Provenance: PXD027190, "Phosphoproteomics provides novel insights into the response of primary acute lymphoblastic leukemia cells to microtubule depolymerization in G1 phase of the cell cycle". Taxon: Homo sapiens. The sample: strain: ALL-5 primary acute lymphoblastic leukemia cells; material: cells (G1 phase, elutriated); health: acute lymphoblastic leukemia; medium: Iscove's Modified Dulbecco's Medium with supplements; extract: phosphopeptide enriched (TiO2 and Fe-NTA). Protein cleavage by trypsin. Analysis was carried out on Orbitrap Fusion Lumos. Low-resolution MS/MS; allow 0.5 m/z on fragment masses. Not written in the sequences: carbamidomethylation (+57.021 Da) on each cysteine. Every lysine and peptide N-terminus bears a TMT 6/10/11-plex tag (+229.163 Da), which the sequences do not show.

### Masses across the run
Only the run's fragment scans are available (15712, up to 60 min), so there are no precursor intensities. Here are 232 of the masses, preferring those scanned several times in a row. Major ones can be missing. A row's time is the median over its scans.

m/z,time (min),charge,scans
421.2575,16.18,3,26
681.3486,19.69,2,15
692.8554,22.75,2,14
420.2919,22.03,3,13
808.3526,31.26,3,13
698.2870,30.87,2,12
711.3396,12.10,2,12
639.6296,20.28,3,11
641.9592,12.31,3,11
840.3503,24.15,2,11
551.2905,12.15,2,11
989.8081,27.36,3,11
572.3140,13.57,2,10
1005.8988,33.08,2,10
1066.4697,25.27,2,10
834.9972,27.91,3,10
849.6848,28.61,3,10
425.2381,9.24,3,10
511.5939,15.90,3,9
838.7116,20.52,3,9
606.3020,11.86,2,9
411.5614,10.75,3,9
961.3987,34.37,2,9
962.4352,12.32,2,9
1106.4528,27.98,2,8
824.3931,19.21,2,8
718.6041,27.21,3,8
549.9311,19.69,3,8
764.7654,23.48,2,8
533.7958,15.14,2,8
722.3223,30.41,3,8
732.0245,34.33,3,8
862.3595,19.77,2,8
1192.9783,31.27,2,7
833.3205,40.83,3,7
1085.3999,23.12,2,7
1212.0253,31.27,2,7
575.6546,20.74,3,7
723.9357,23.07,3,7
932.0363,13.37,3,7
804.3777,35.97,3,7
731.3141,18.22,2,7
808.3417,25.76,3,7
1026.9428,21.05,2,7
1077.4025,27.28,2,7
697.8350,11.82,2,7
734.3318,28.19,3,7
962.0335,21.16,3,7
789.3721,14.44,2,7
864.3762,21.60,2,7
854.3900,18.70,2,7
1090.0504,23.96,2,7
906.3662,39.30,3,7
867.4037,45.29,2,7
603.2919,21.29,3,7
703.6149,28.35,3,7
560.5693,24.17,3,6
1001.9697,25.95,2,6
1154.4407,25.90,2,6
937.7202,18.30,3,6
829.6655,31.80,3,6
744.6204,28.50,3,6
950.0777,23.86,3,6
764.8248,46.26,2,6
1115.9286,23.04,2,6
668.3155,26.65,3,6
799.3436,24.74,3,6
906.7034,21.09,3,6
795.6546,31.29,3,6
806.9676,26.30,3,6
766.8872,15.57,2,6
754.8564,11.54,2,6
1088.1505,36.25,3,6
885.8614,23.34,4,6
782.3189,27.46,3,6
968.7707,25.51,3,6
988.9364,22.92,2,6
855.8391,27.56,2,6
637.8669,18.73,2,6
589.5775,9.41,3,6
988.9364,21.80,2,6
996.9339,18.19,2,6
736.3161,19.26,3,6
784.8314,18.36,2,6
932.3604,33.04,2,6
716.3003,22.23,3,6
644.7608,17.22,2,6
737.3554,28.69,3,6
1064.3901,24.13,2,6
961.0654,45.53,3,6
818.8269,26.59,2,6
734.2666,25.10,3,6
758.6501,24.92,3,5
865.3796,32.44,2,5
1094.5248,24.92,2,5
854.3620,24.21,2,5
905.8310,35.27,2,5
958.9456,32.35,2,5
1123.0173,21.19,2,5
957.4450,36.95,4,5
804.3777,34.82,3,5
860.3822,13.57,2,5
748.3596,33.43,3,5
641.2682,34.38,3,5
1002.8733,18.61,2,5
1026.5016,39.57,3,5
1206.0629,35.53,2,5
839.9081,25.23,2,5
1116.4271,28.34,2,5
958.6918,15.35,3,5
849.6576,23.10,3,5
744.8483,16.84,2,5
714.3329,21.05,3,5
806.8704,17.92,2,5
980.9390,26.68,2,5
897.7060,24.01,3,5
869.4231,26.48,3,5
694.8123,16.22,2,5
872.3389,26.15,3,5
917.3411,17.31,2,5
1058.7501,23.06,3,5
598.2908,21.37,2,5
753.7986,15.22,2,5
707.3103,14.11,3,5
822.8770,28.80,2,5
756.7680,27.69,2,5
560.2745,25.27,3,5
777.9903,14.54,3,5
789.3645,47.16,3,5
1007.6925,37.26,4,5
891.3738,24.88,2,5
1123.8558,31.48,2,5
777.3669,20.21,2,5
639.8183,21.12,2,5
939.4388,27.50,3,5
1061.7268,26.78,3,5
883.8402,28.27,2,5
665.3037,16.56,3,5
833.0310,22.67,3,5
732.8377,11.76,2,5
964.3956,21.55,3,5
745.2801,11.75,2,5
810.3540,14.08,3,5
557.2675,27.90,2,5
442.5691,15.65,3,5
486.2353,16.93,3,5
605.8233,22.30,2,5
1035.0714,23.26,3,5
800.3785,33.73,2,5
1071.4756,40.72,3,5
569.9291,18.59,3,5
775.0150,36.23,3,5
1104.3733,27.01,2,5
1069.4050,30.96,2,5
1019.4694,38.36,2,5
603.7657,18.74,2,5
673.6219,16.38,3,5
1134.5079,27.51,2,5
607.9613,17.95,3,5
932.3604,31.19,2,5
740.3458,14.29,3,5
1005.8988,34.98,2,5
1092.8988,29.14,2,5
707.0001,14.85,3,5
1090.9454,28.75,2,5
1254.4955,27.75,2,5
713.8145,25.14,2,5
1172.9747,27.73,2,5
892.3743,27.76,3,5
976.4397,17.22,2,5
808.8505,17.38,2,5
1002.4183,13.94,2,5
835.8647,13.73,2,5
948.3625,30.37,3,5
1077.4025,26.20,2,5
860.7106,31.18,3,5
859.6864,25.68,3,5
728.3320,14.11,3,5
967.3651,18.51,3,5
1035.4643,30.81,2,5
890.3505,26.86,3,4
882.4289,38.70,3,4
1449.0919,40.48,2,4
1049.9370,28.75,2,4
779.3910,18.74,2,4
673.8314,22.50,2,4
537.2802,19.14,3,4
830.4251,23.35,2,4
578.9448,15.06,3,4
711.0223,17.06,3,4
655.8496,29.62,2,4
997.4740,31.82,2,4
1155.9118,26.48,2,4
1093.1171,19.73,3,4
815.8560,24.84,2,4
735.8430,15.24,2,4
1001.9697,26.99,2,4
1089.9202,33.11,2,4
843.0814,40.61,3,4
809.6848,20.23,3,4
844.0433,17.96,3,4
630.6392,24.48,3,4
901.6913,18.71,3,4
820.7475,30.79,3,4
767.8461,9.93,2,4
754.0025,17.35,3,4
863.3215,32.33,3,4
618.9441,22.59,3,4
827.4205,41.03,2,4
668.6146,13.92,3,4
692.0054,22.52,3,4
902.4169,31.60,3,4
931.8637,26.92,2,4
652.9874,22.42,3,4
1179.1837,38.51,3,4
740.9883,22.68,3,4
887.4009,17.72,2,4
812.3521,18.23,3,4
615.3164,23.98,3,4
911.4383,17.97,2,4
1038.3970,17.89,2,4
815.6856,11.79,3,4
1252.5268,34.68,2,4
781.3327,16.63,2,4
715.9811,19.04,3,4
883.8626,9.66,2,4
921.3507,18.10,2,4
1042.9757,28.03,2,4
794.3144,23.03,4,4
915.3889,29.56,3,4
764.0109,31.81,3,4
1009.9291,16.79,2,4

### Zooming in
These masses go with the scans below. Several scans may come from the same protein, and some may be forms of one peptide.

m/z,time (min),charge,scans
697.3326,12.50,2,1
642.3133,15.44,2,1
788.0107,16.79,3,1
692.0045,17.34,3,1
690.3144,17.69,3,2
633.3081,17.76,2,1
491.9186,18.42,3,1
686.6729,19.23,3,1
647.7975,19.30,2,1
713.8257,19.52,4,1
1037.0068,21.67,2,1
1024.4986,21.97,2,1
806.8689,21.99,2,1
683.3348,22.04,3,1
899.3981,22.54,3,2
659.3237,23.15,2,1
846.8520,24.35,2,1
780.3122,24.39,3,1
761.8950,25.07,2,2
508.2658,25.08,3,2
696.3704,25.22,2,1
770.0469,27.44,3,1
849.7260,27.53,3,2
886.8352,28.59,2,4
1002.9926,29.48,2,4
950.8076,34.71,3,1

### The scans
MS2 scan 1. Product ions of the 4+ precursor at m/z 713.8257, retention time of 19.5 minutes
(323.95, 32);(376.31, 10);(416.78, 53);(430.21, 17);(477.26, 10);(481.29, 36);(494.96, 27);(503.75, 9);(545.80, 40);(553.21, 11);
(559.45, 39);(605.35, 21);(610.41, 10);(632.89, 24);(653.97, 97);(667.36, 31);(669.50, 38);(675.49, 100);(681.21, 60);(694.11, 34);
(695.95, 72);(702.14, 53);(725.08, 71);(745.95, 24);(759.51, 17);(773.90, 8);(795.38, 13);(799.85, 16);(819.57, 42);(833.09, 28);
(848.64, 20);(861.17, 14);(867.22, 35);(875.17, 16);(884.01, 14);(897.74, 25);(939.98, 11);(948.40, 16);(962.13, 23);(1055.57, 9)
Call: RIACEEEFS[Phospho]DSEEEGEGGRK
Reliability: 95%
Fragment assignments: y1+ = 376.31, y4++ = 323.95, y6++ = 416.78, y8++ = 545.80, y9++ = 610.41, y10++ = 653.97, b5++ = 430.21, b6++ = 494.96, b7++ = 559.45, b10++ = 773.90, y12-H3PO4++ = 745.95, y13-H3PO4++ = 819.57, y14-H3PO4++ = 884.01, y15-H3PO4++ = 948.40, b9-H3PO4++ = 667.36, b10-H3PO4++ = 725.08, b12-H3PO4++ = 833.09, b13-H3PO4++ = 897.74, b14-H3PO4++ = 962.13, y7++ or b2-H2O+ = 481.29, b8++ or y15-H3PO4+++ = 632.89

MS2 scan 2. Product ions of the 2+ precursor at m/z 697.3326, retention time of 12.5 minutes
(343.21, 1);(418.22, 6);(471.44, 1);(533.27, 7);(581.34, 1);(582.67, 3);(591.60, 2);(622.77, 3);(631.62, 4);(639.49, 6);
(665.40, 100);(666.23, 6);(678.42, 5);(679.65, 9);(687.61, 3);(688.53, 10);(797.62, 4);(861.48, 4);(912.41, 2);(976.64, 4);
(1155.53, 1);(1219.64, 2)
Call: LQM[Oxidation]QDDNER
Reliability: 99%
Fragment assignments: y3+ = 418.22, y4+ = 533.27, b1+ = 343.21, b2+ = 471.44, b5+ = 861.48, b6+ = 976.64, b8+ = 1219.64, p-H2O++ = 688.53

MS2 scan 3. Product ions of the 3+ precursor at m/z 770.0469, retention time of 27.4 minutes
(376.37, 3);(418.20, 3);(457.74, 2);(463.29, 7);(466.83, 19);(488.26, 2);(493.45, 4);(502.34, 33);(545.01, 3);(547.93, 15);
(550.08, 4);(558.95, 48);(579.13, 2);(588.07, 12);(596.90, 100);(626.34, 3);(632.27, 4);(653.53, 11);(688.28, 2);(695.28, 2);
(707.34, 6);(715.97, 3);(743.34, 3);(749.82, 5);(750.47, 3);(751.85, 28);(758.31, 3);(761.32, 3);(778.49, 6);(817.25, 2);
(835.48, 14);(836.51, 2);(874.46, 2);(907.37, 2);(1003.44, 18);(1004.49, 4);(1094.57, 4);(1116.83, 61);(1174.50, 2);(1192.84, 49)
Call: FSDQAGPAIPTSNS[Phospho]YSK
Reliability: 85%
Next best: FSDQAGPAIPTS[Phospho]NSYSK (prob. 5%)
The site of the modification is ambiguous.
Fragment assignments (best match): y1+ = 376.37, y2+ = 463.29, y3+ = 626.34, y8+ = 1192.84, y8++ = 596.90, y9++ = 653.53, b4+ = 707.34, b5+ = 778.49, b6+ = 835.48, b7++ = 466.83, b8+ = 1003.44, b8++ = 502.34, b9+ = 1116.83, b9++ = 558.95, y4-H3PO4+ = 695.28, y8-H3PO4+ = 1094.57, y8-H3PO4++ = 547.93, y8-H2O++ = 588.07, b8-H2O++ = 493.45, b9-H2O++ = 550.08, b6+ 13C = 836.51, b8+ 13C = 1004.49

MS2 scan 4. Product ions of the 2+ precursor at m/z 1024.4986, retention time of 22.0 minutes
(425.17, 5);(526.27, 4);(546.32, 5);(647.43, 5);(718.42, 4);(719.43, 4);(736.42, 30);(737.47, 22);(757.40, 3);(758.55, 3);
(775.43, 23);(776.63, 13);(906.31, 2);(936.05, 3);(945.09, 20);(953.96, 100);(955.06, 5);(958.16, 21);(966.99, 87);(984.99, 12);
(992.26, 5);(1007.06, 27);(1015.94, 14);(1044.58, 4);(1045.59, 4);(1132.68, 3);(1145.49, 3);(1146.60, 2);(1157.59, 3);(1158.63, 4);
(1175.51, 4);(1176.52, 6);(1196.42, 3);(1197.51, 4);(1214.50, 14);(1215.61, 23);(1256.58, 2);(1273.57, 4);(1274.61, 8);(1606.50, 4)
Call: TSQTQPTATS[Phospho]PLTSYR
Reliability: 98%
Fragment assignments: y3+ = 425.17, y4+ = 526.27, y6+ = 736.42, y10+ = 1176.52, y11+ = 1273.57, b3+ = 546.32, b4+ = 647.43, b5+ = 775.43, b8+ = 1044.58, b9+ = 1145.49, y6-H2O+ = 718.42, y10-H2O+ = 1158.63, y11-H3PO4+ = 1175.51, y11-NH3+ = 1256.58, b5-H2O+ = 757.40, b10-H3PO4+ = 1214.50, b5+ 13C = 776.63, b9+ 13C = 1146.60

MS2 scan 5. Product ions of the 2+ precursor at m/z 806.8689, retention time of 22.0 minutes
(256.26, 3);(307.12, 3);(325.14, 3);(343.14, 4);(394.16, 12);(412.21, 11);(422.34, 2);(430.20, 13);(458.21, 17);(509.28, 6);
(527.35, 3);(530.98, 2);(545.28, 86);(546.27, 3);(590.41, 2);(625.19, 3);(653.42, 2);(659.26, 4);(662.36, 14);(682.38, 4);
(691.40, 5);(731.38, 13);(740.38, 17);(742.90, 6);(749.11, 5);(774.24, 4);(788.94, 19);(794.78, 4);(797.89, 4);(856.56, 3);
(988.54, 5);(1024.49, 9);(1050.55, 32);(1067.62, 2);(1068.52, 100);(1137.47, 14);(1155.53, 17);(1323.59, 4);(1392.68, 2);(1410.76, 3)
Call: SDASS[Phospho]PTISPASSP
Reliability: 75%
Next best: SDASSPTIS[Phospho]PASSP (prob. 10%)
The site of the modification is ambiguous.
Fragment assignments (best match): y5+ = 458.21, y6+ = 545.28, y9+ = 856.56, b4+ = 590.41, b8+ = 1068.52, b9+ = 1155.53, b11+ = 1323.59, b12+ = 1410.76, y4-H2O+ = 343.14, y6-H2O+ = 527.35, b5-H3PO4+ = 659.26, b8-H2O+ = 1050.55, b9-H2O+ = 1137.47, b12-H2O+ = 1392.68, p-H2O++ = 797.89, y6+ 13C = 546.27

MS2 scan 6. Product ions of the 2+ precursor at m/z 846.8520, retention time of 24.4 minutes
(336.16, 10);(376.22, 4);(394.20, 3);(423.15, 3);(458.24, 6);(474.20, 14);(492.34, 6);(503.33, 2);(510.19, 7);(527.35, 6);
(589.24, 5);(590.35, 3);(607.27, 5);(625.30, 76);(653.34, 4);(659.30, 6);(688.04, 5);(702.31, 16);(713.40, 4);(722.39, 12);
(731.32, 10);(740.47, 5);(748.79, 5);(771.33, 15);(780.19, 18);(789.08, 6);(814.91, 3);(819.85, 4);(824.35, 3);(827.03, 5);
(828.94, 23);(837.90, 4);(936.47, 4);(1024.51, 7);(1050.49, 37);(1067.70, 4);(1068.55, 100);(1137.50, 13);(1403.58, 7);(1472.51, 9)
Call: SDASS[Phospho]PTIS[Phospho]PASSP
Reliability: 80%
Fragment assignments: y5+ = 458.24, y6+ = 625.30, y9+ = 936.47, b3+ = 503.33, b8+ = 1068.55, b11+ = 1403.58, y6-H3PO4+ = 527.35, y6-H2O+ = 607.27, b5-H3PO4+ = 659.30, b8-H2O+ = 1050.49, b9-H3PO4+ = 1137.50, b12-H2O+ = 1472.51, p-H2O++ = 837.90

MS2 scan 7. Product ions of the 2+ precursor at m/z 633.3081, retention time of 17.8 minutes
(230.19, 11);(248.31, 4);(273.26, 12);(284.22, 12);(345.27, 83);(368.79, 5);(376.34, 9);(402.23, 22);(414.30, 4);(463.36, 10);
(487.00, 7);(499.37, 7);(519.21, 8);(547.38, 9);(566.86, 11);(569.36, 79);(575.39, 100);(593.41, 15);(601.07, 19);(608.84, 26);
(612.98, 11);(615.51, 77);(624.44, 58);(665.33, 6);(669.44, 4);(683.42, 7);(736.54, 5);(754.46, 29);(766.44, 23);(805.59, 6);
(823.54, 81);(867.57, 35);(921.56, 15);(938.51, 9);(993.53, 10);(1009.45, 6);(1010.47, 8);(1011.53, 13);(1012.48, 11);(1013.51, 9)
Call: DGPPSALGS[Phospho]R
Reliability: 99%
Fragment assignments: y9+ = 921.56, b1+ = 345.27, b2+ = 402.23, b3+ = 499.37, b5+ = 683.42, b6+ = 754.46, b7+ = 867.57, y4-H3PO4+ = 414.30, y7-H3PO4+ = 669.44, y8-H3PO4+ = 766.44, y9-H3PO4+ = 823.54, b5-H2O+ = 665.33, b6-H2O+ = 736.54, b9-H3PO4+ = 993.53, p-H2O++ = 624.44

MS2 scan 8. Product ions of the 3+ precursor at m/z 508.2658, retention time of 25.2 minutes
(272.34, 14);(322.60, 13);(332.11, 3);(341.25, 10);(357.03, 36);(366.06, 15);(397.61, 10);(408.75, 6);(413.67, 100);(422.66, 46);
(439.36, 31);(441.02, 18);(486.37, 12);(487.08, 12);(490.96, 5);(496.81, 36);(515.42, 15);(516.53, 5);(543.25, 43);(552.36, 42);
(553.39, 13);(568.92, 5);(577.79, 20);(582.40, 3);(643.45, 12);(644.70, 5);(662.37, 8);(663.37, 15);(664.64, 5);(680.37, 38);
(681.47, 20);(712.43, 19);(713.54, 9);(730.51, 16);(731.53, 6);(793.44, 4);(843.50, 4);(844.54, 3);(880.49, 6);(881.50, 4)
Call: DAVQSLQLS[Phospho]PR
Reliability: 99%
Fragment assignments: y2+ = 272.34, y3+ = 439.36, y4+ = 552.36, y5+ = 680.37, y6+ = 793.44, y6++ = 397.61, y7+ = 880.49, y7++ = 441.02, b3+ = 515.42, b4+ = 643.45, b5+ = 730.51, b5++ = 366.06, b6+ = 843.50, b6++ = 422.66, b7++ = 486.37, b8++ = 543.25, y5-H3PO4+ = 582.40, y5-H2O+ = 662.37, y5-NH3+ = 663.37, b5-H2O+ = 712.43, b5-H2O++ = 357.03, b6-H2O++ = 413.67, b3+ 13C = 516.53, y4+ 13C = 553.39, y5+ 13C = 681.47, b5-H2O+ 13C = 713.54, b5+ 13C = 731.53, y7+ 13C = 881.50

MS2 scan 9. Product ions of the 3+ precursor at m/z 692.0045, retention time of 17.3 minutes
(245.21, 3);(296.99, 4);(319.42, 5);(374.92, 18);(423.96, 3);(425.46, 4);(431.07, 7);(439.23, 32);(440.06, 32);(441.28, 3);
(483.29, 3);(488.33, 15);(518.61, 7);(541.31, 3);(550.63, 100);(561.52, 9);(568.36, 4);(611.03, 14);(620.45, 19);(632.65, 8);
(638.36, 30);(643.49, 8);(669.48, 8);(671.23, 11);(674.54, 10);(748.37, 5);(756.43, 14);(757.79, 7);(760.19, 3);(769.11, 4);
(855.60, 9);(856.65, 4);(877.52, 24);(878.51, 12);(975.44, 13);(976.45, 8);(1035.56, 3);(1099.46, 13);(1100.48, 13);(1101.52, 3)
Call: ALS[Phospho]HQEPM[Oxidation]VSTQPAPR
Reliability: 99%
Fragment assignments: y4+ = 440.06, y5+ = 568.36, y6+ = 669.48, y7+ = 756.43, y8+ = 855.60, y10+ = 1099.46, y10++ = 550.63, b5++ = 423.96, b6+ = 975.44, y10-H2O++ = 541.31, b3-H3PO4+ = 483.29, b4-H3PO4+ = 620.45, b5-H3PO4+ = 748.37, b5-H3PO4++ = 374.92, b6-H3PO4+ = 877.52, b6-H3PO4++ = 439.23, b8-H3PO4++ = 561.52, b9-H3PO4++ = 611.03, b12-H3PO4++ = 769.11, y8+ 13C = 856.65, b6-H3PO4+ 13C = 878.51, b6+ 13C = 976.45

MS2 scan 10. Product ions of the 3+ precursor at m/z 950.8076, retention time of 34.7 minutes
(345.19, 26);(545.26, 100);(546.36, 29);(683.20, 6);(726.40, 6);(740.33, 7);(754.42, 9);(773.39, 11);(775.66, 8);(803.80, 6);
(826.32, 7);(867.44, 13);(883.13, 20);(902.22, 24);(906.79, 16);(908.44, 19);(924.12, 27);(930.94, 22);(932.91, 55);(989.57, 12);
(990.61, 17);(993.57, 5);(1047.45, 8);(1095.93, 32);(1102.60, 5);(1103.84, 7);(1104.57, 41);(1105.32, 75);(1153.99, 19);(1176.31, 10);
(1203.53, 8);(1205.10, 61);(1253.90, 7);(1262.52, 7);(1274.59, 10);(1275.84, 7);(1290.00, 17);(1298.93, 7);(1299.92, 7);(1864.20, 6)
Relative to scan 7, this peptide measures about 1584.80 Da heavier. Recurring here: scan 7's b1+, b6+ and b7+.
Call: DGPPSALGS[Phospho]RESLATLSELDLGAER
Reliability: 60%
Next best: DGPPSALGSRES[Phospho]LATLSELDLGAER (prob. 35%)
The site of the modification is ambiguous.
Fragment assignments (best match): y5+ = 545.26, y7+ = 773.39, y9+ = 989.57, y10+ = 1102.60, y11+ = 1203.53, y12+ = 1274.59, y24++ = 1253.90, b1+ = 345.19, b6+ = 754.42, b7+ = 867.44, b19++ = 1095.93, b20++ = 1153.99, y24-H3PO4++ = 1205.10, b9-H3PO4+ = 993.57, b13-H3PO4++ = 740.33, b14-H3PO4++ = 775.66, b15-H3PO4++ = 826.32, b18-H3PO4++ = 990.61, b19-H3PO4++ = 1047.45, b20-H3PO4++ = 1104.57, b24-H3PO4++ = 1290.00, a6+ = 726.40, y23-H3PO4++ or y22++ = 1176.31, y5+ 13C = 546.36

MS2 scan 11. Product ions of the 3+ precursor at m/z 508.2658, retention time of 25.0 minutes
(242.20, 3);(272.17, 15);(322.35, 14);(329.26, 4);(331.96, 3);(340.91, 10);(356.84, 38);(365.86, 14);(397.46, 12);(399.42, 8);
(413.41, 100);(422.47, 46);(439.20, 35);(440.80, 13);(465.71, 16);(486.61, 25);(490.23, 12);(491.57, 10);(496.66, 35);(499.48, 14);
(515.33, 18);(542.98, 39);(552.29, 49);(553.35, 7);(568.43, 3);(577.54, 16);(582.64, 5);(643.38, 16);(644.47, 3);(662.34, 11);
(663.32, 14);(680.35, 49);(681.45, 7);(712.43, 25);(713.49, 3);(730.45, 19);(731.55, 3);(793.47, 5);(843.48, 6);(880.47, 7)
Same precursor as scan 8 and at about the same time. Shared peaks include scan 8's y2+, y3+, y4+, y5+, y6+, y6++, y7+ and y7++.
Call: DAVQSLQLS[Phospho]PR
Reliability: 99%
Fragment assignments: y2+ = 272.17, y3+ = 439.20, y4+ = 552.29, y5+ = 680.35, y5++ = 340.91, y6+ = 793.47, y6++ = 397.46, y7+ = 880.47, y7++ = 440.80, b3+ = 515.33, b4+ = 643.38, b4++ = 322.35, b5+ = 730.45, b5++ = 365.86, b6+ = 843.48, b6++ = 422.47, b7++ = 486.61, b8++ = 542.98, y5-H2O+ = 662.34, y5-NH3+ = 663.32, b5-H2O+ = 712.43, b5-H2O++ = 356.84, b6-H2O++ = 413.41, b9-H3PO4++ = 577.54, y4+ 13C = 553.35, b4+ 13C = 644.47, y5+ 13C = 681.45, b5-H2O+ 13C = 713.49, b5+ 13C = 731.55

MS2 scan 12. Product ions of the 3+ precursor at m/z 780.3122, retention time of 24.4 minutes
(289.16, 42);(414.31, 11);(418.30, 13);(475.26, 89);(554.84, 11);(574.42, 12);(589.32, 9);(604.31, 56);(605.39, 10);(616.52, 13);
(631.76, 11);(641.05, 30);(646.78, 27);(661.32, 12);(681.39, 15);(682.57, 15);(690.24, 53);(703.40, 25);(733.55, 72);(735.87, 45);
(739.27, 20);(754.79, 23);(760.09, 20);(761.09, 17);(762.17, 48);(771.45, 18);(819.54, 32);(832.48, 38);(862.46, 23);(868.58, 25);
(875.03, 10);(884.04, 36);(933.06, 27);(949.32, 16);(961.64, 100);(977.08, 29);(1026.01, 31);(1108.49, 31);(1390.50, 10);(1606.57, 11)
Call: IACEEEFS[Phospho]DSEEEGEGGR
Reliability: 99%
Fragment assignments: y3+ = 289.16, y4+ = 418.30, y5+ = 475.26, y6+ = 604.31, y7+ = 733.55, y8+ = 862.46, y9+ = 949.32, y11++ = 616.52, b2+ = 414.31, b3+ = 574.42, b4+ = 703.40, b5+ = 832.48, b7+ = 1108.49, b7++ = 554.84, b9+ = 1390.50, b10++ = 739.27, b11+ = 1606.57, b12++ = 868.58, b13++ = 933.06, b15++ = 1026.01, y12-H3PO4++ = 641.05, b8-H3PO4++ = 589.32, b9-H3PO4++ = 646.78, b12-H3PO4++ = 819.54, b15-H3PO4++ = 977.08, b14++ or b6+ = 961.64, y6+ 13C = 605.39

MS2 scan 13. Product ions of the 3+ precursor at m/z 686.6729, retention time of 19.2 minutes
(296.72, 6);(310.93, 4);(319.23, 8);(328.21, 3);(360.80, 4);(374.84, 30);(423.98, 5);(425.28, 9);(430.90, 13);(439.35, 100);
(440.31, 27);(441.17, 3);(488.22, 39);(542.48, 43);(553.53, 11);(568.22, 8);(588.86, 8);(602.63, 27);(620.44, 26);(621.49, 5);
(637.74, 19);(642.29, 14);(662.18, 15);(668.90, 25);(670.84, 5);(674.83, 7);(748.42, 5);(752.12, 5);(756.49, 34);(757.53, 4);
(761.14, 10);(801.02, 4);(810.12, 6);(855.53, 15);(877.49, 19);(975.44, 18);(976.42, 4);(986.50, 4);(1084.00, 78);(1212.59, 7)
Relative to scan 9, this peptide measures about 15.99 Da lighter. Recurring here: that scan's b5++, b6+, y5+, y7+ and y8+. Shifted by that mass, divided by the ion's charge: scan 9's y10++ to 542.48.
Call: ALS[Phospho]HQEPMVSTQPAPR
Reliability: 99%
Fragment assignments: y5+ = 568.22, y7+ = 756.49, y8+ = 855.53, y9+ = 986.50, y10++ = 542.48, y11+ = 1212.59, y12++ = 670.84, b5++ = 423.98, b6+ = 975.44, b8++ = 602.63, b4-H3PO4+ = 620.44, b4-H3PO4++ = 310.93, b5-H3PO4+ = 748.42, b5-H3PO4++ = 374.84, b6-H3PO4+ = 877.49, b6-H3PO4++ = 439.35, b8-H3PO4++ = 553.53, b12-H3PO4++ = 761.14, b12-H2O++ = 801.02, b6++ or b7-H3PO4++ = 488.22, y12-H2O++ or y12-NH3++ = 662.18, b4-H3PO4+ 13C = 621.49, y7+ 13C = 757.53, b6+ 13C = 976.42

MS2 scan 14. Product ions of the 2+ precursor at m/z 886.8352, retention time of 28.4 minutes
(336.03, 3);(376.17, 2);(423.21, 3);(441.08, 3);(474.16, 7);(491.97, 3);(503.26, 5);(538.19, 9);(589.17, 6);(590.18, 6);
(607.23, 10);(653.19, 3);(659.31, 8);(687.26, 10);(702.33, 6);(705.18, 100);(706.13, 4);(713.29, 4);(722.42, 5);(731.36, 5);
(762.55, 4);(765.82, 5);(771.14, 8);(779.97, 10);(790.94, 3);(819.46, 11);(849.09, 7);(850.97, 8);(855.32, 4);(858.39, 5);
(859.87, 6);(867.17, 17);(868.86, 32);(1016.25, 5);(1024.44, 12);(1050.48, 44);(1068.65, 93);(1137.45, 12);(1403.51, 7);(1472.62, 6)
Call: SDASS[Phospho]PTIS[Phospho]PASS[Phospho]P
Reliability: 65%
Next best: SDASS[Phospho]PTIS[Phospho]PAS[Phospho]SP (prob. 15%); SDASS[Phospho]PT[Phospho]ISPASS[Phospho]P (prob. 10%)
The site of the modification is ambiguous.
Fragment assignments (best match): y4+ = 441.08, y5+ = 538.19, y6+ = 705.18, y9+ = 1016.25, b3+ = 503.26, b8+ = 1068.65, b11+ = 1403.51, y4-H2O+ = 423.21, y6-H3PO4+ = 607.23, y6-H2O+ = 687.26, b5-H3PO4+ = 659.31, b8-H2O+ = 1050.48, b9-H3PO4+ = 1137.45, b12-H2O+ = 1472.62, y6+ 13C = 706.13

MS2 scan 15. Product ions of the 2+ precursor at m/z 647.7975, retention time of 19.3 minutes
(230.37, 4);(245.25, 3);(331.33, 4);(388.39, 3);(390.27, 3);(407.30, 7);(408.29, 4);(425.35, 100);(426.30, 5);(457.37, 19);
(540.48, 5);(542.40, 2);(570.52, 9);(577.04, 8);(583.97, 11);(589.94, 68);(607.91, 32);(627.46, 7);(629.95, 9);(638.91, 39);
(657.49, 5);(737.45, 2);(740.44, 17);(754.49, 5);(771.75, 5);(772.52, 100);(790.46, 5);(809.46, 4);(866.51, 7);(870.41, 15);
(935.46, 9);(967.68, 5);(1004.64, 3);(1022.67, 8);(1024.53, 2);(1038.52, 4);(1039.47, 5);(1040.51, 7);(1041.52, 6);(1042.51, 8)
Call: TGS[Phospho]LSDYSR
Reliability: 99%
Fragment assignments: y3+ = 425.35, y4+ = 540.48, y5+ = 627.46, y6+ = 740.44, b1+ = 331.33, b2+ = 388.39, b6+ = 870.41, y2-NH3+ = 245.25, y3-H2O+ = 407.30, y7-H3PO4+ = 809.46, y8-H3PO4+ = 866.51, b3-H3PO4+ = 457.37, b4-H3PO4+ = 570.52, b5-H3PO4+ = 657.49, b5-H2O+ = 737.45, b6-H3PO4+ = 772.52, b7-H3PO4+ = 935.46, b8-H3PO4+ = 1022.67, p-H2O++ = 638.91, y3+ 13C = 426.30

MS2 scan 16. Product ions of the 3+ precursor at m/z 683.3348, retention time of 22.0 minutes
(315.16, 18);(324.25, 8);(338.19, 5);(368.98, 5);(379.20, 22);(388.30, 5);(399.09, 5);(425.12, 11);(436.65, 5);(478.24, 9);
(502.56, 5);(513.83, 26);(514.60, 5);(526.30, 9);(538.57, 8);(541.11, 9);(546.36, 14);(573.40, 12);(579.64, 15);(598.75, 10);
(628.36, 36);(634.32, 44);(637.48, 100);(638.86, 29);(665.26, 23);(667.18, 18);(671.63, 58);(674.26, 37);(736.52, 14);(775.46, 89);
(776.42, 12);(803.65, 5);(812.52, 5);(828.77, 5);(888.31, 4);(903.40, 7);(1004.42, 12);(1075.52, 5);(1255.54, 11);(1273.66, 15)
Same neutral mass as scan 4, at another charge and at about the same time. The peaks in common include scan 4's b3+, b5+, y3+, y4+, y6+ and y11+.
Call: TSQTQPTATS[Phospho]PLTSYR
Reliability: 98%
Fragment assignments: y2+ = 338.19, y3+ = 425.12, y4+ = 526.30, y6+ = 736.52, y6++ = 368.98, y7+ = 903.40, y8+ = 1004.42, y9+ = 1075.52, y9++ = 538.57, y11+ = 1273.66, y11++ = 637.48, b3+ = 546.36, b4++ = 324.25, b5+ = 775.46, b5++ = 388.30, b9++ = 573.40, b13++ = 812.52, y11-H2O++ = 628.36, b8-H2O++ = 513.83, b13-H2O++ = 803.65, b5+ 13C = 776.42

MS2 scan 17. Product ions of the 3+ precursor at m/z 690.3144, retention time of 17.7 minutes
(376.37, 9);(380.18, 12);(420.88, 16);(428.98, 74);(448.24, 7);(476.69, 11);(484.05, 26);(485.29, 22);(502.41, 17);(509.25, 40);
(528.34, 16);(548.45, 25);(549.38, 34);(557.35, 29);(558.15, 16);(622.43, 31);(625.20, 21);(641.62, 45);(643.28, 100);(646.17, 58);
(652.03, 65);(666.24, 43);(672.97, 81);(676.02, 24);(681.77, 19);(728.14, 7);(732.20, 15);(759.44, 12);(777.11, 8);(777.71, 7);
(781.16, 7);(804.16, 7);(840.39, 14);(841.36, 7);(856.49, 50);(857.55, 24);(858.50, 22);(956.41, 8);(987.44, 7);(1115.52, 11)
Call: NSATS[Phospho]ADEQPHIGNYR
Reliability: 65%
Next best: NSAT[Phospho]SADEQPHIGNYR (prob. 20%); NS[Phospho]ATSADEQPHIGNYR (prob. 15%)
The site of the modification is ambiguous.
Fragment assignments (best match): y4+ = 509.25, y5+ = 622.43, y6+ = 759.44, y6++ = 380.18, y7+ = 856.49, y7++ = 428.98, y9++ = 557.35, b3+ = 502.41, b7+ = 956.41, b12++ = 781.16, y9-H2O++ = 548.45, b8-H3PO4+ = 987.44, b9-H3PO4+ = 1115.52, b12-H3PO4++ = 732.20, y7+ 13C = 857.55

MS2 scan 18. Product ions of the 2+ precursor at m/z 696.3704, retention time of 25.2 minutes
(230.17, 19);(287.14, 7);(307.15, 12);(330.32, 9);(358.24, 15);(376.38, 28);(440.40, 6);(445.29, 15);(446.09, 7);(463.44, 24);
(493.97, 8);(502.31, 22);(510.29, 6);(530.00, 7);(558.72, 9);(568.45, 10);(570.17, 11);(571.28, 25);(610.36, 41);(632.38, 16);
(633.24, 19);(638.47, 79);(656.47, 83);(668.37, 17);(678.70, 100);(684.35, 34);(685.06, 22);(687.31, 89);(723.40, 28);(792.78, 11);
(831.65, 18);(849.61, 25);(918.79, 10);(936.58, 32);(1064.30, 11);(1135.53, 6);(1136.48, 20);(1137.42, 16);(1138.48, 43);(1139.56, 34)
Call: GASGS[Phospho]IFSK
Reliability: 99%
Fragment assignments: y1+ = 376.38, y2+ = 463.44, y3+ = 610.36, y4+ = 723.40, b1+ = 287.14, b2+ = 358.24, b3+ = 445.29, b4+ = 502.31, y6-H3PO4+ = 849.61, y7-H3PO4+ = 936.58, b5-H3PO4+ = 571.28, b6-H3PO4+ = 684.35, a2+ = 330.32, p-H2O++ = 687.31

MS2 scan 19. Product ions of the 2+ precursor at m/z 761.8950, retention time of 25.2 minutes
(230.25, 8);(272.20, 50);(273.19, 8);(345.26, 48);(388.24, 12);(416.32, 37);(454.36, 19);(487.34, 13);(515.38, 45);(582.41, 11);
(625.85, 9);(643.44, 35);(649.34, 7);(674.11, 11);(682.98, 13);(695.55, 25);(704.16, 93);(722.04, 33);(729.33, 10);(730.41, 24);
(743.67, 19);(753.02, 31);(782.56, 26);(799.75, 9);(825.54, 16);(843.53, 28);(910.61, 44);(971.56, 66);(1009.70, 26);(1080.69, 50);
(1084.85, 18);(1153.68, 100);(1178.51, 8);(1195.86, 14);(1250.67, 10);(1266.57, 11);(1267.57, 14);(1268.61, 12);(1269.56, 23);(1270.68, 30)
Same neutral mass as scan 8, at another charge and at about the same time. Shared peaks include scan 8's b3+, b4+, b5+, b6+ and y2+.
Call: DAVQSLQLS[Phospho]PR
Reliability: 99%
Fragment assignments: y2+ = 272.20, y10+ = 1178.51, b1+ = 345.26, b2+ = 416.32, b3+ = 515.38, b4+ = 643.44, b5+ = 730.41, b6+ = 843.53, b7+ = 971.56, y4-H3PO4+ = 454.36, y5-H3PO4+ = 582.41, y6-H3PO4+ = 695.55, y7-H3PO4+ = 782.56, y8-H3PO4+ = 910.61, y9-H3PO4+ = 1009.70, y10-H3PO4+ = 1080.69, b6-H2O+ = 825.54, b9-H3PO4+ = 1153.68, b10-H3PO4+ = 1250.67, a3+ = 487.34, a2+ or y6-H2O++ = 388.24, p-H2O++ = 753.02

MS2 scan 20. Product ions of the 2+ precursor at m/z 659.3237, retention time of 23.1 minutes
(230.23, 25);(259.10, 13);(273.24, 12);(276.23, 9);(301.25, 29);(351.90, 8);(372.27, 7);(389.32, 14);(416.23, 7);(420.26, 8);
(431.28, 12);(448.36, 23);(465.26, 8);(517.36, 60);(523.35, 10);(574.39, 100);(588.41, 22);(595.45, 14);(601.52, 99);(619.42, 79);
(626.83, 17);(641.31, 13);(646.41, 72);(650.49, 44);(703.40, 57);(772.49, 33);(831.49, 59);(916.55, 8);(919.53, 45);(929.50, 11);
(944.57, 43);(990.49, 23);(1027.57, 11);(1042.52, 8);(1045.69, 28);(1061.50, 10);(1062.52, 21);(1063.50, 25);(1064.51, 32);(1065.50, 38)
Call: AFS[Phospho]EGQITR
Reliability: 99%
Fragment assignments: y2+ = 276.23, y3+ = 389.32, y4+ = 517.36, y5+ = 574.39, y6+ = 703.40, b1+ = 301.25, b2+ = 448.36, b6+ = 929.50, b7+ = 1042.52, y3-NH3+ = 372.27, y7-H3PO4+ = 772.49, y8-H3PO4+ = 919.53, b2-NH3+ = 431.28, b4-H3PO4+ = 646.41, b6-H3PO4+ = 831.49, b6-H3PO4++ = 416.23, b7-H3PO4+ = 944.57, b8-H3PO4+ = 1045.69, a1+ = 273.24, a2+ = 420.26, y2-NH3+ or y4++ = 259.10, p-H2O++ = 650.49

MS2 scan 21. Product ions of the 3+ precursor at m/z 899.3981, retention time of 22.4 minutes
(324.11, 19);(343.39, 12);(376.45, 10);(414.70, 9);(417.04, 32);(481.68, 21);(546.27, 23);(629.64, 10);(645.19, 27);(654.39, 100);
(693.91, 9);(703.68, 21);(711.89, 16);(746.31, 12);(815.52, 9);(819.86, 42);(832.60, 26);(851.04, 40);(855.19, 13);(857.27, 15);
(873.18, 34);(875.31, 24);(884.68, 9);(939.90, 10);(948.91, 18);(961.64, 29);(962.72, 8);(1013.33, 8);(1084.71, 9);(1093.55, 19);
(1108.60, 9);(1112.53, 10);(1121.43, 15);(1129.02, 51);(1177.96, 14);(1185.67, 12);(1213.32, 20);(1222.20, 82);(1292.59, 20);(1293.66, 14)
Call: IACEEEFSDS[Phospho]EEEGEGGRK
Reliability: 90%
Next best: IACEEEFS[Phospho]DSEEEGEGGRK (prob. 5%)
The site of the modification is ambiguous.
Fragment assignments (best match): y1+ = 376.45, y4++ = 324.11, y10++ = 693.91, y18++ = 1177.96, b1+ = 343.39, b7+ = 1108.60, y4-NH3+ = 629.64, y10-H3PO4++ = 645.19, y16-H3PO4++ = 1013.33, y6++ or b5++ = 417.04, y7++ or b6++ = 481.68, y6-NH3+ or b5-NH3+ = 815.52, y6+ or b5+ = 832.60, y7+ or b6+ = 961.64

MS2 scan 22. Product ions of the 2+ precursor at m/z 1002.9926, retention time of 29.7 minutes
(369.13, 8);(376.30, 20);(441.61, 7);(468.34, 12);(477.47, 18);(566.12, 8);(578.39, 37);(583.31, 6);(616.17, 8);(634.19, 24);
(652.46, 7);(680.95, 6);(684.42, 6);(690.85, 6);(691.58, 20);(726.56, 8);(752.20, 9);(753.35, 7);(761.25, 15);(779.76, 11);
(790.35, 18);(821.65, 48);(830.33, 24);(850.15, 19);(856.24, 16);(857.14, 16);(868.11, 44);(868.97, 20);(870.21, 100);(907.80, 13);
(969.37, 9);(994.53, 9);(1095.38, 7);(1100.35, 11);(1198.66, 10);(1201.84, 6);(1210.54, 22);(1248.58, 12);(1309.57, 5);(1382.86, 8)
Call: LALPNGPGVT[Phospho]S[Phospho]TLGYR
Reliability: 15%
Next best: LALPNGPGVTS[Phospho]TLGY[Phospho]R (prob. 10%); LALPNGPGVTS[Phospho]T[Phospho]LGYR (prob. 10%); LALPNGPGVTST[Phospho]LGY[Phospho]R (prob. 5%)
The site of the modification is ambiguous.
Fragment assignments (best match): y10+ = 1210.54, y11++ = 634.19, y12++ = 691.58, y9-H2O+ = 1095.38, y13-H3PO4++ = 690.85, a10+ = 1201.84

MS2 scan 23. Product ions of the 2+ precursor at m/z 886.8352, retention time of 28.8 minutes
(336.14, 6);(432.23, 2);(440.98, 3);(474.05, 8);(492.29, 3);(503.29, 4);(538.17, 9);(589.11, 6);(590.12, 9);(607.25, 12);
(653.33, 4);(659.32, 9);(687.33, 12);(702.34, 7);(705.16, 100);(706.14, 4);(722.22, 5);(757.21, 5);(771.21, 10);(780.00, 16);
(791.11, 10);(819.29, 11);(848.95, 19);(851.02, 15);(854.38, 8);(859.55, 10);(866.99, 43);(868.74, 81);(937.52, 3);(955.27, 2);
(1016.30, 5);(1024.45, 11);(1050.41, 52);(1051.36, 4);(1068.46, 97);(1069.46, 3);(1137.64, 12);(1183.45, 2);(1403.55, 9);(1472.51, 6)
Call: SDASS[Phospho]PTIS[Phospho]PASS[Phospho]P
Reliability: 75%
Next best: SDASS[Phospho]PTIS[Phospho]PAS[Phospho]SP (prob. 15%)
The site of the modification is ambiguous.
Fragment assignments (best match): y4+ = 440.98, y5+ = 538.17, y6+ = 705.16, y9+ = 1016.30, y10+ = 1183.45, b2+ = 432.23, b3+ = 503.29, b4+ = 590.12, b5+ = 757.21, b6+ = 854.38, b7+ = 955.27, b8+ = 1068.46, b11+ = 1403.55, y6-H3PO4+ = 607.25, b5-H3PO4+ = 659.32, b8-H2O+ = 1050.41, b12-H2O+ = 1472.51, y6+ 13C = 706.14, b8-H2O+ 13C = 1051.36, b8+ 13C = 1069.46

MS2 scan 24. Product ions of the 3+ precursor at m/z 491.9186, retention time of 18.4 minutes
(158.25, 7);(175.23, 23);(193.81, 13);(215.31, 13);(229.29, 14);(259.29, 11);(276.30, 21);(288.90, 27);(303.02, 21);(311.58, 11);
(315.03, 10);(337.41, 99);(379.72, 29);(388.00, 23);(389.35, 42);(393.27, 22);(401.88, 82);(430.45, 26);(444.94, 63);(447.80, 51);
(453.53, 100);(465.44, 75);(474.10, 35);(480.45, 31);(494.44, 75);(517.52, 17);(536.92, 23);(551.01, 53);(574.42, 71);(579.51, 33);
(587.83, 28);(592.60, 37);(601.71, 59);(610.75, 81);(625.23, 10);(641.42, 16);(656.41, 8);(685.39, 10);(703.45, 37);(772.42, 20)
Compared with scan 20, the neutral mass is about 156.10 Da heavier. Recurring here: that scan's y2+, y3+, y4+, y5+ and y6+.
Call: RAFS[Phospho]EGQITR
Reliability: 99%
Fragment assignments: y1+ = 175.23, y2+ = 276.30, y3+ = 389.35, y4+ = 517.52, y5+ = 574.42, y6+ = 703.45, b1++ = 193.81, b2++ = 229.29, b3++ = 303.02, y1-NH3+ = 158.25, y7-H3PO4+ = 772.42, b4-H3PO4++ = 337.41, b5-H3PO4++ = 401.88, b6-H3PO4++ = 430.45, b7-H3PO4++ = 494.44, b8-H3PO4++ = 551.01, b9-H3PO4++ = 601.71, b9-H2O++ = 641.42, y4++ or y2-NH3+ = 259.29

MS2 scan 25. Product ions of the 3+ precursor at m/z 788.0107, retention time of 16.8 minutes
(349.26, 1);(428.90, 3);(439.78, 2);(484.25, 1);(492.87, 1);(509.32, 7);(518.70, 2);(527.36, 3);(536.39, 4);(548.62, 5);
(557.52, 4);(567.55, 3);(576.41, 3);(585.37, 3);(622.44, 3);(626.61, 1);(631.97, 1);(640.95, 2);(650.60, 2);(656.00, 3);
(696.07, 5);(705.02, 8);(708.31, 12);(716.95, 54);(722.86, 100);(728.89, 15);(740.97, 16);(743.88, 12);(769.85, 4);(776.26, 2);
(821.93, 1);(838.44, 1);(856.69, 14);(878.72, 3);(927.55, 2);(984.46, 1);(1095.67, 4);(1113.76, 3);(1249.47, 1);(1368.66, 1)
Call: GRNS[Phospho]ATS[Phospho]ADEQPHIGNYR
Reliability: 65%
Next best: GRNS[Phospho]AT[Phospho]SADEQPHIGNYR (prob. 30%)
The site of the modification is ambiguous.
Fragment assignments (best match): y4+ = 509.32, y5+ = 622.44, y7+ = 856.69, y7++ = 428.90, y9+ = 1113.76, y11++ = 650.60, y9-H2O+ = 1095.67, b8-H3PO4++ = 518.70, b9-H3PO4++ = 576.41, b11-H3PO4++ = 705.02, b14-H3PO4++ = 878.72

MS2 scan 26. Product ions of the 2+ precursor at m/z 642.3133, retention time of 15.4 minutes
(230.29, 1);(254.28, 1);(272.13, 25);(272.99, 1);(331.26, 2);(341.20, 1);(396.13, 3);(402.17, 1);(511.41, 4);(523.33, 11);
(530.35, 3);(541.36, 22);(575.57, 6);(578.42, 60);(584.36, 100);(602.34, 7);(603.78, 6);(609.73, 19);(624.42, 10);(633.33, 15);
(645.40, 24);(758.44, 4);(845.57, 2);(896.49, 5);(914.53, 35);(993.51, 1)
Call: TAQDLSS[Phospho]PR
Reliability: 99%
Fragment assignments: y2+ = 272.13, b1+ = 331.26, b3+ = 530.35, b4+ = 645.40, b5+ = 758.44, b6+ = 845.57, y3-H3PO4+ = 341.20, y5-H3PO4+ = 541.36, b7-H3PO4+ = 914.53, p-H2O++ = 633.33

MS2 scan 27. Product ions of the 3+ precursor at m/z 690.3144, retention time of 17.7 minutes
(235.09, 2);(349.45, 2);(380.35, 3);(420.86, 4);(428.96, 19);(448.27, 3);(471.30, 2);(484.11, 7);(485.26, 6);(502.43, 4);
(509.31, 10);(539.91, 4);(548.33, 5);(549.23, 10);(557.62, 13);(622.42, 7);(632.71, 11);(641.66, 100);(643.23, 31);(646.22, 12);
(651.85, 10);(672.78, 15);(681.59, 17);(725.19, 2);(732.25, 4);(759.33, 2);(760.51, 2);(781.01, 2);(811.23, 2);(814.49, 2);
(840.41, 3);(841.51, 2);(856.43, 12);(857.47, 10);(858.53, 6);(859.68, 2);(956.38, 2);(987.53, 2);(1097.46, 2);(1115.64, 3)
Call: NSATS[Phospho]ADEQPHIGNYR
Reliability: 65%
Next best: NSAT[Phospho]SADEQPHIGNYR (prob. 15%); NS[Phospho]ATSADEQPHIGNYR (prob. 15%)
The site of the modification is ambiguous.
Fragment assignments (best match): y4+ = 509.31, y5+ = 622.42, y6+ = 759.33, y6++ = 380.35, y7+ = 856.43, y7++ = 428.96, y9++ = 557.62, b3+ = 502.43, y9-H2O++ = 548.33, y11-H2O++ = 641.66, b8-H3PO4+ = 987.53, b9-H3PO4+ = 1115.64, b12-H3PO4++ = 732.25

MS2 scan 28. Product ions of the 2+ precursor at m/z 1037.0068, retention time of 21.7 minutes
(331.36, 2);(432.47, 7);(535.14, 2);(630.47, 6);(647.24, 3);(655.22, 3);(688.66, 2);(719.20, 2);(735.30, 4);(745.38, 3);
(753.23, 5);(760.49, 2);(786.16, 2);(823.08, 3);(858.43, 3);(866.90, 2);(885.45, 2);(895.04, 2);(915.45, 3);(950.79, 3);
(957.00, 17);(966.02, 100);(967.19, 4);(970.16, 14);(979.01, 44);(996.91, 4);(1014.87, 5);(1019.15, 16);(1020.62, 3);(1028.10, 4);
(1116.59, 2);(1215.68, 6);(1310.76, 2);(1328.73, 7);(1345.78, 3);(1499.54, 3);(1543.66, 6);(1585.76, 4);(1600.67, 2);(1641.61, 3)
Call: TTPTPSTNSVLSTS[Phospho]TNR
Reliability: 45%
Next best: TTPTPSTNSVLS[Phospho]TSTNR (prob. 30%); TTPTPSTNSVLST[Phospho]STNR (prob. 10%); TTPTPSTNSVLSTST[Phospho]NR (prob. 5%)
The site of the modification is ambiguous.
Fragment assignments (best match): y6+ = 745.38, y7+ = 858.43, b1+ = 331.36, b2+ = 432.47, b7+ = 915.45, b9+ = 1116.59, b10+ = 1215.68, y6-H3PO4+ = 647.24, y7-H3PO4+ = 760.49, y13-H3PO4+ = 1345.78, y16-H3PO4++ = 823.08, b11-H2O+ = 1310.76, b14-H3PO4+ = 1585.76, p-H2O++ = 1028.10

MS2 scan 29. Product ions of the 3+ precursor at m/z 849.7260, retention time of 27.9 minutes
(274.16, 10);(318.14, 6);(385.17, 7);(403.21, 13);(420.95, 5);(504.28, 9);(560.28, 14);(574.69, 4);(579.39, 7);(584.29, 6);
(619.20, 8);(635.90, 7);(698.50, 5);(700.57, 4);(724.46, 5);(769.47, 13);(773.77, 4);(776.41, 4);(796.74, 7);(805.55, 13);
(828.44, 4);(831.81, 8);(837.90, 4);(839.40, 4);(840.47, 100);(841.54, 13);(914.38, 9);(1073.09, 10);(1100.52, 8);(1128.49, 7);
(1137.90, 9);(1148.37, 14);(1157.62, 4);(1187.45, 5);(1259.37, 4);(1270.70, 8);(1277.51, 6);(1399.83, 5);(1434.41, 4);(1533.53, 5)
Call: GSPLNAAPYGIESM[Oxidation]S[Phospho]QDTEVR
Reliability: 90%
Next best: GSPLNAAPYGIES[Phospho]M[Oxidation]SQDTEVR (prob. 10%)
The site of the modification is ambiguous.
Fragment assignments (best match): y2+ = 274.16, y3+ = 403.21, y4+ = 504.28, y5+ = 619.20, y7+ = 914.38, y9+ = 1148.37, y9++ = 574.69, y10+ = 1277.51, y12++ = 724.46, b4+ = 584.29, b5+ = 698.50, b6+ = 769.47, b7+ = 840.47, b9+ = 1100.52, b10+ = 1157.62, b10++ = 579.39, b11+ = 1270.70, b11++ = 635.90, b12+ = 1399.83, b12++ = 700.57, b18++ = 1073.09, y10-H2O+ = 1259.37, y13-H2O++ = 796.74, y14-H3PO4++ = 805.55, b19-H2O++ = 1128.49, b19++ or b20-H3PO4++ = 1137.90, b7+ 13C = 841.54

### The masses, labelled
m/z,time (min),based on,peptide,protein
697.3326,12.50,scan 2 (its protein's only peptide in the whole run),LQM[Oxidation]QDDNER,RASSF2 (rests on one peptide)
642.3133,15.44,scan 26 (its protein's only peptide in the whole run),TAQDLSS[Phospho]PR,DDX20 (rests on one peptide)
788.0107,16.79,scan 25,GRNS[Phospho]ATS[Phospho]ADEQPHIGNYR (site uncertain),MARK2 (or a close relative)
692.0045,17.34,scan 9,ALS[Phospho]HQEPM[Oxidation]VSTQPAPR,RASAL3
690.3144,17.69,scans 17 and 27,NSATS[Phospho]ADEQPHIGNYR (site uncertain),MARK2 (or a close relative)
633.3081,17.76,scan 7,DGPPSALGS[Phospho]R,RASAL3
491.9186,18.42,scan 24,RAFS[Phospho]EGQITR,CDCA7L
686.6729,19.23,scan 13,ALS[Phospho]HQEPMVSTQPAPR,RASAL3
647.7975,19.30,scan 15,TGS[Phospho]LSDYSR,KLF13
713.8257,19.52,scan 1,RIACEEEFS[Phospho]DSEEEGEGGRK,HDAC1
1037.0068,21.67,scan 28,TTPTPSTNSVLSTS[Phospho]TNR (site uncertain),MARK2 (or a close relative)
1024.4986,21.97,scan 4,TSQTQPTATS[Phospho]PLTSYR,RASAL3
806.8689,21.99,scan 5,SDASS[Phospho]PTISPASSP (site uncertain),KLF13
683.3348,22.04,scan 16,TSQTQPTATS[Phospho]PLTSYR,RASAL3
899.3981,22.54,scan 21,IACEEEFSDS[Phospho]EEEGEGGRK (site uncertain),HDAC1
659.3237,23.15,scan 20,AFS[Phospho]EGQITR,CDCA7L
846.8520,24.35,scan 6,SDASS[Phospho]PTIS[Phospho]PASSP (uncertain),"KLF13, if the peptide is right"
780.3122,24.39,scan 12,IACEEEFS[Phospho]DSEEEGEGGR,HDAC1
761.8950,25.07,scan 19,DAVQSLQLS[Phospho]PR,RASAL3
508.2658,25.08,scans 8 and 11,DAVQSLQLS[Phospho]PR,RASAL3
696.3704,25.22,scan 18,GASGS[Phospho]IFSK,MARK2 (or a close relative)
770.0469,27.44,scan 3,FSDQAGPAIPTSNS[Phospho]YSK (site uncertain),MARK2
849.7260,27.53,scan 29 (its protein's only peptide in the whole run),GSPLNAAPYGIESM[Oxidation]S[Phospho]QDTEVR (site uncertain),PTPN1 (rests on one peptide)
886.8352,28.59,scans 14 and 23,SDASS[Phospho]PTIS[Phospho]PASS[Phospho]P (site uncertain),KLF13
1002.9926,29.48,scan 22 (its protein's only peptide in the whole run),LALPNGPGVT[Phospho]S[Phospho]TLGYR (only a guess),"CCSER2, if the peptide is right (rests on one peptide)"
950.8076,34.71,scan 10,DGPPSALGS[Phospho]RESLATLSELDLGAER (site uncertain),RASAL3

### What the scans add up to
- Scans 1, 12 and 21: 3 peptides of Histone deacetylase 1 (HDAC1, Q13547). These scans cover residues 413-432 of its 482 residues.
- Scans 3, 17, 18, 25, 27 and 28: 5 peptides of Isoform 13 of Serine/threonine-protein kinase MARK2 (MARK2, Q7KZI7-13). These scans cover residues 4-21, 375-391, 432-448 and 541-549 of its 691 residues. 4 of the peptides could also come from a close relative.
- Scans 4, 7, 8, 9, 10, 11, 13, 16 and 19: 5 peptides of RAS protein activator like-3 (RASAL3, Q86YV0). These scans cover residues 9-24, 49-64, 220-244 and 980-990 of its 1011 residues.
- Scans 5, 14, 15 and 23: 2 peptides of Krueppel-like factor 13 (KLF13, Q9Y2Y9). These scans cover residues 266-288 of its 288 residues. Scan 6 may belong here too.
- Scans 20 and 24: 2 peptides of Cell division cycle-associated 7-like protein (CDCA7L, Q96GN5). These scans cover residues 258-267 of its 454 residues.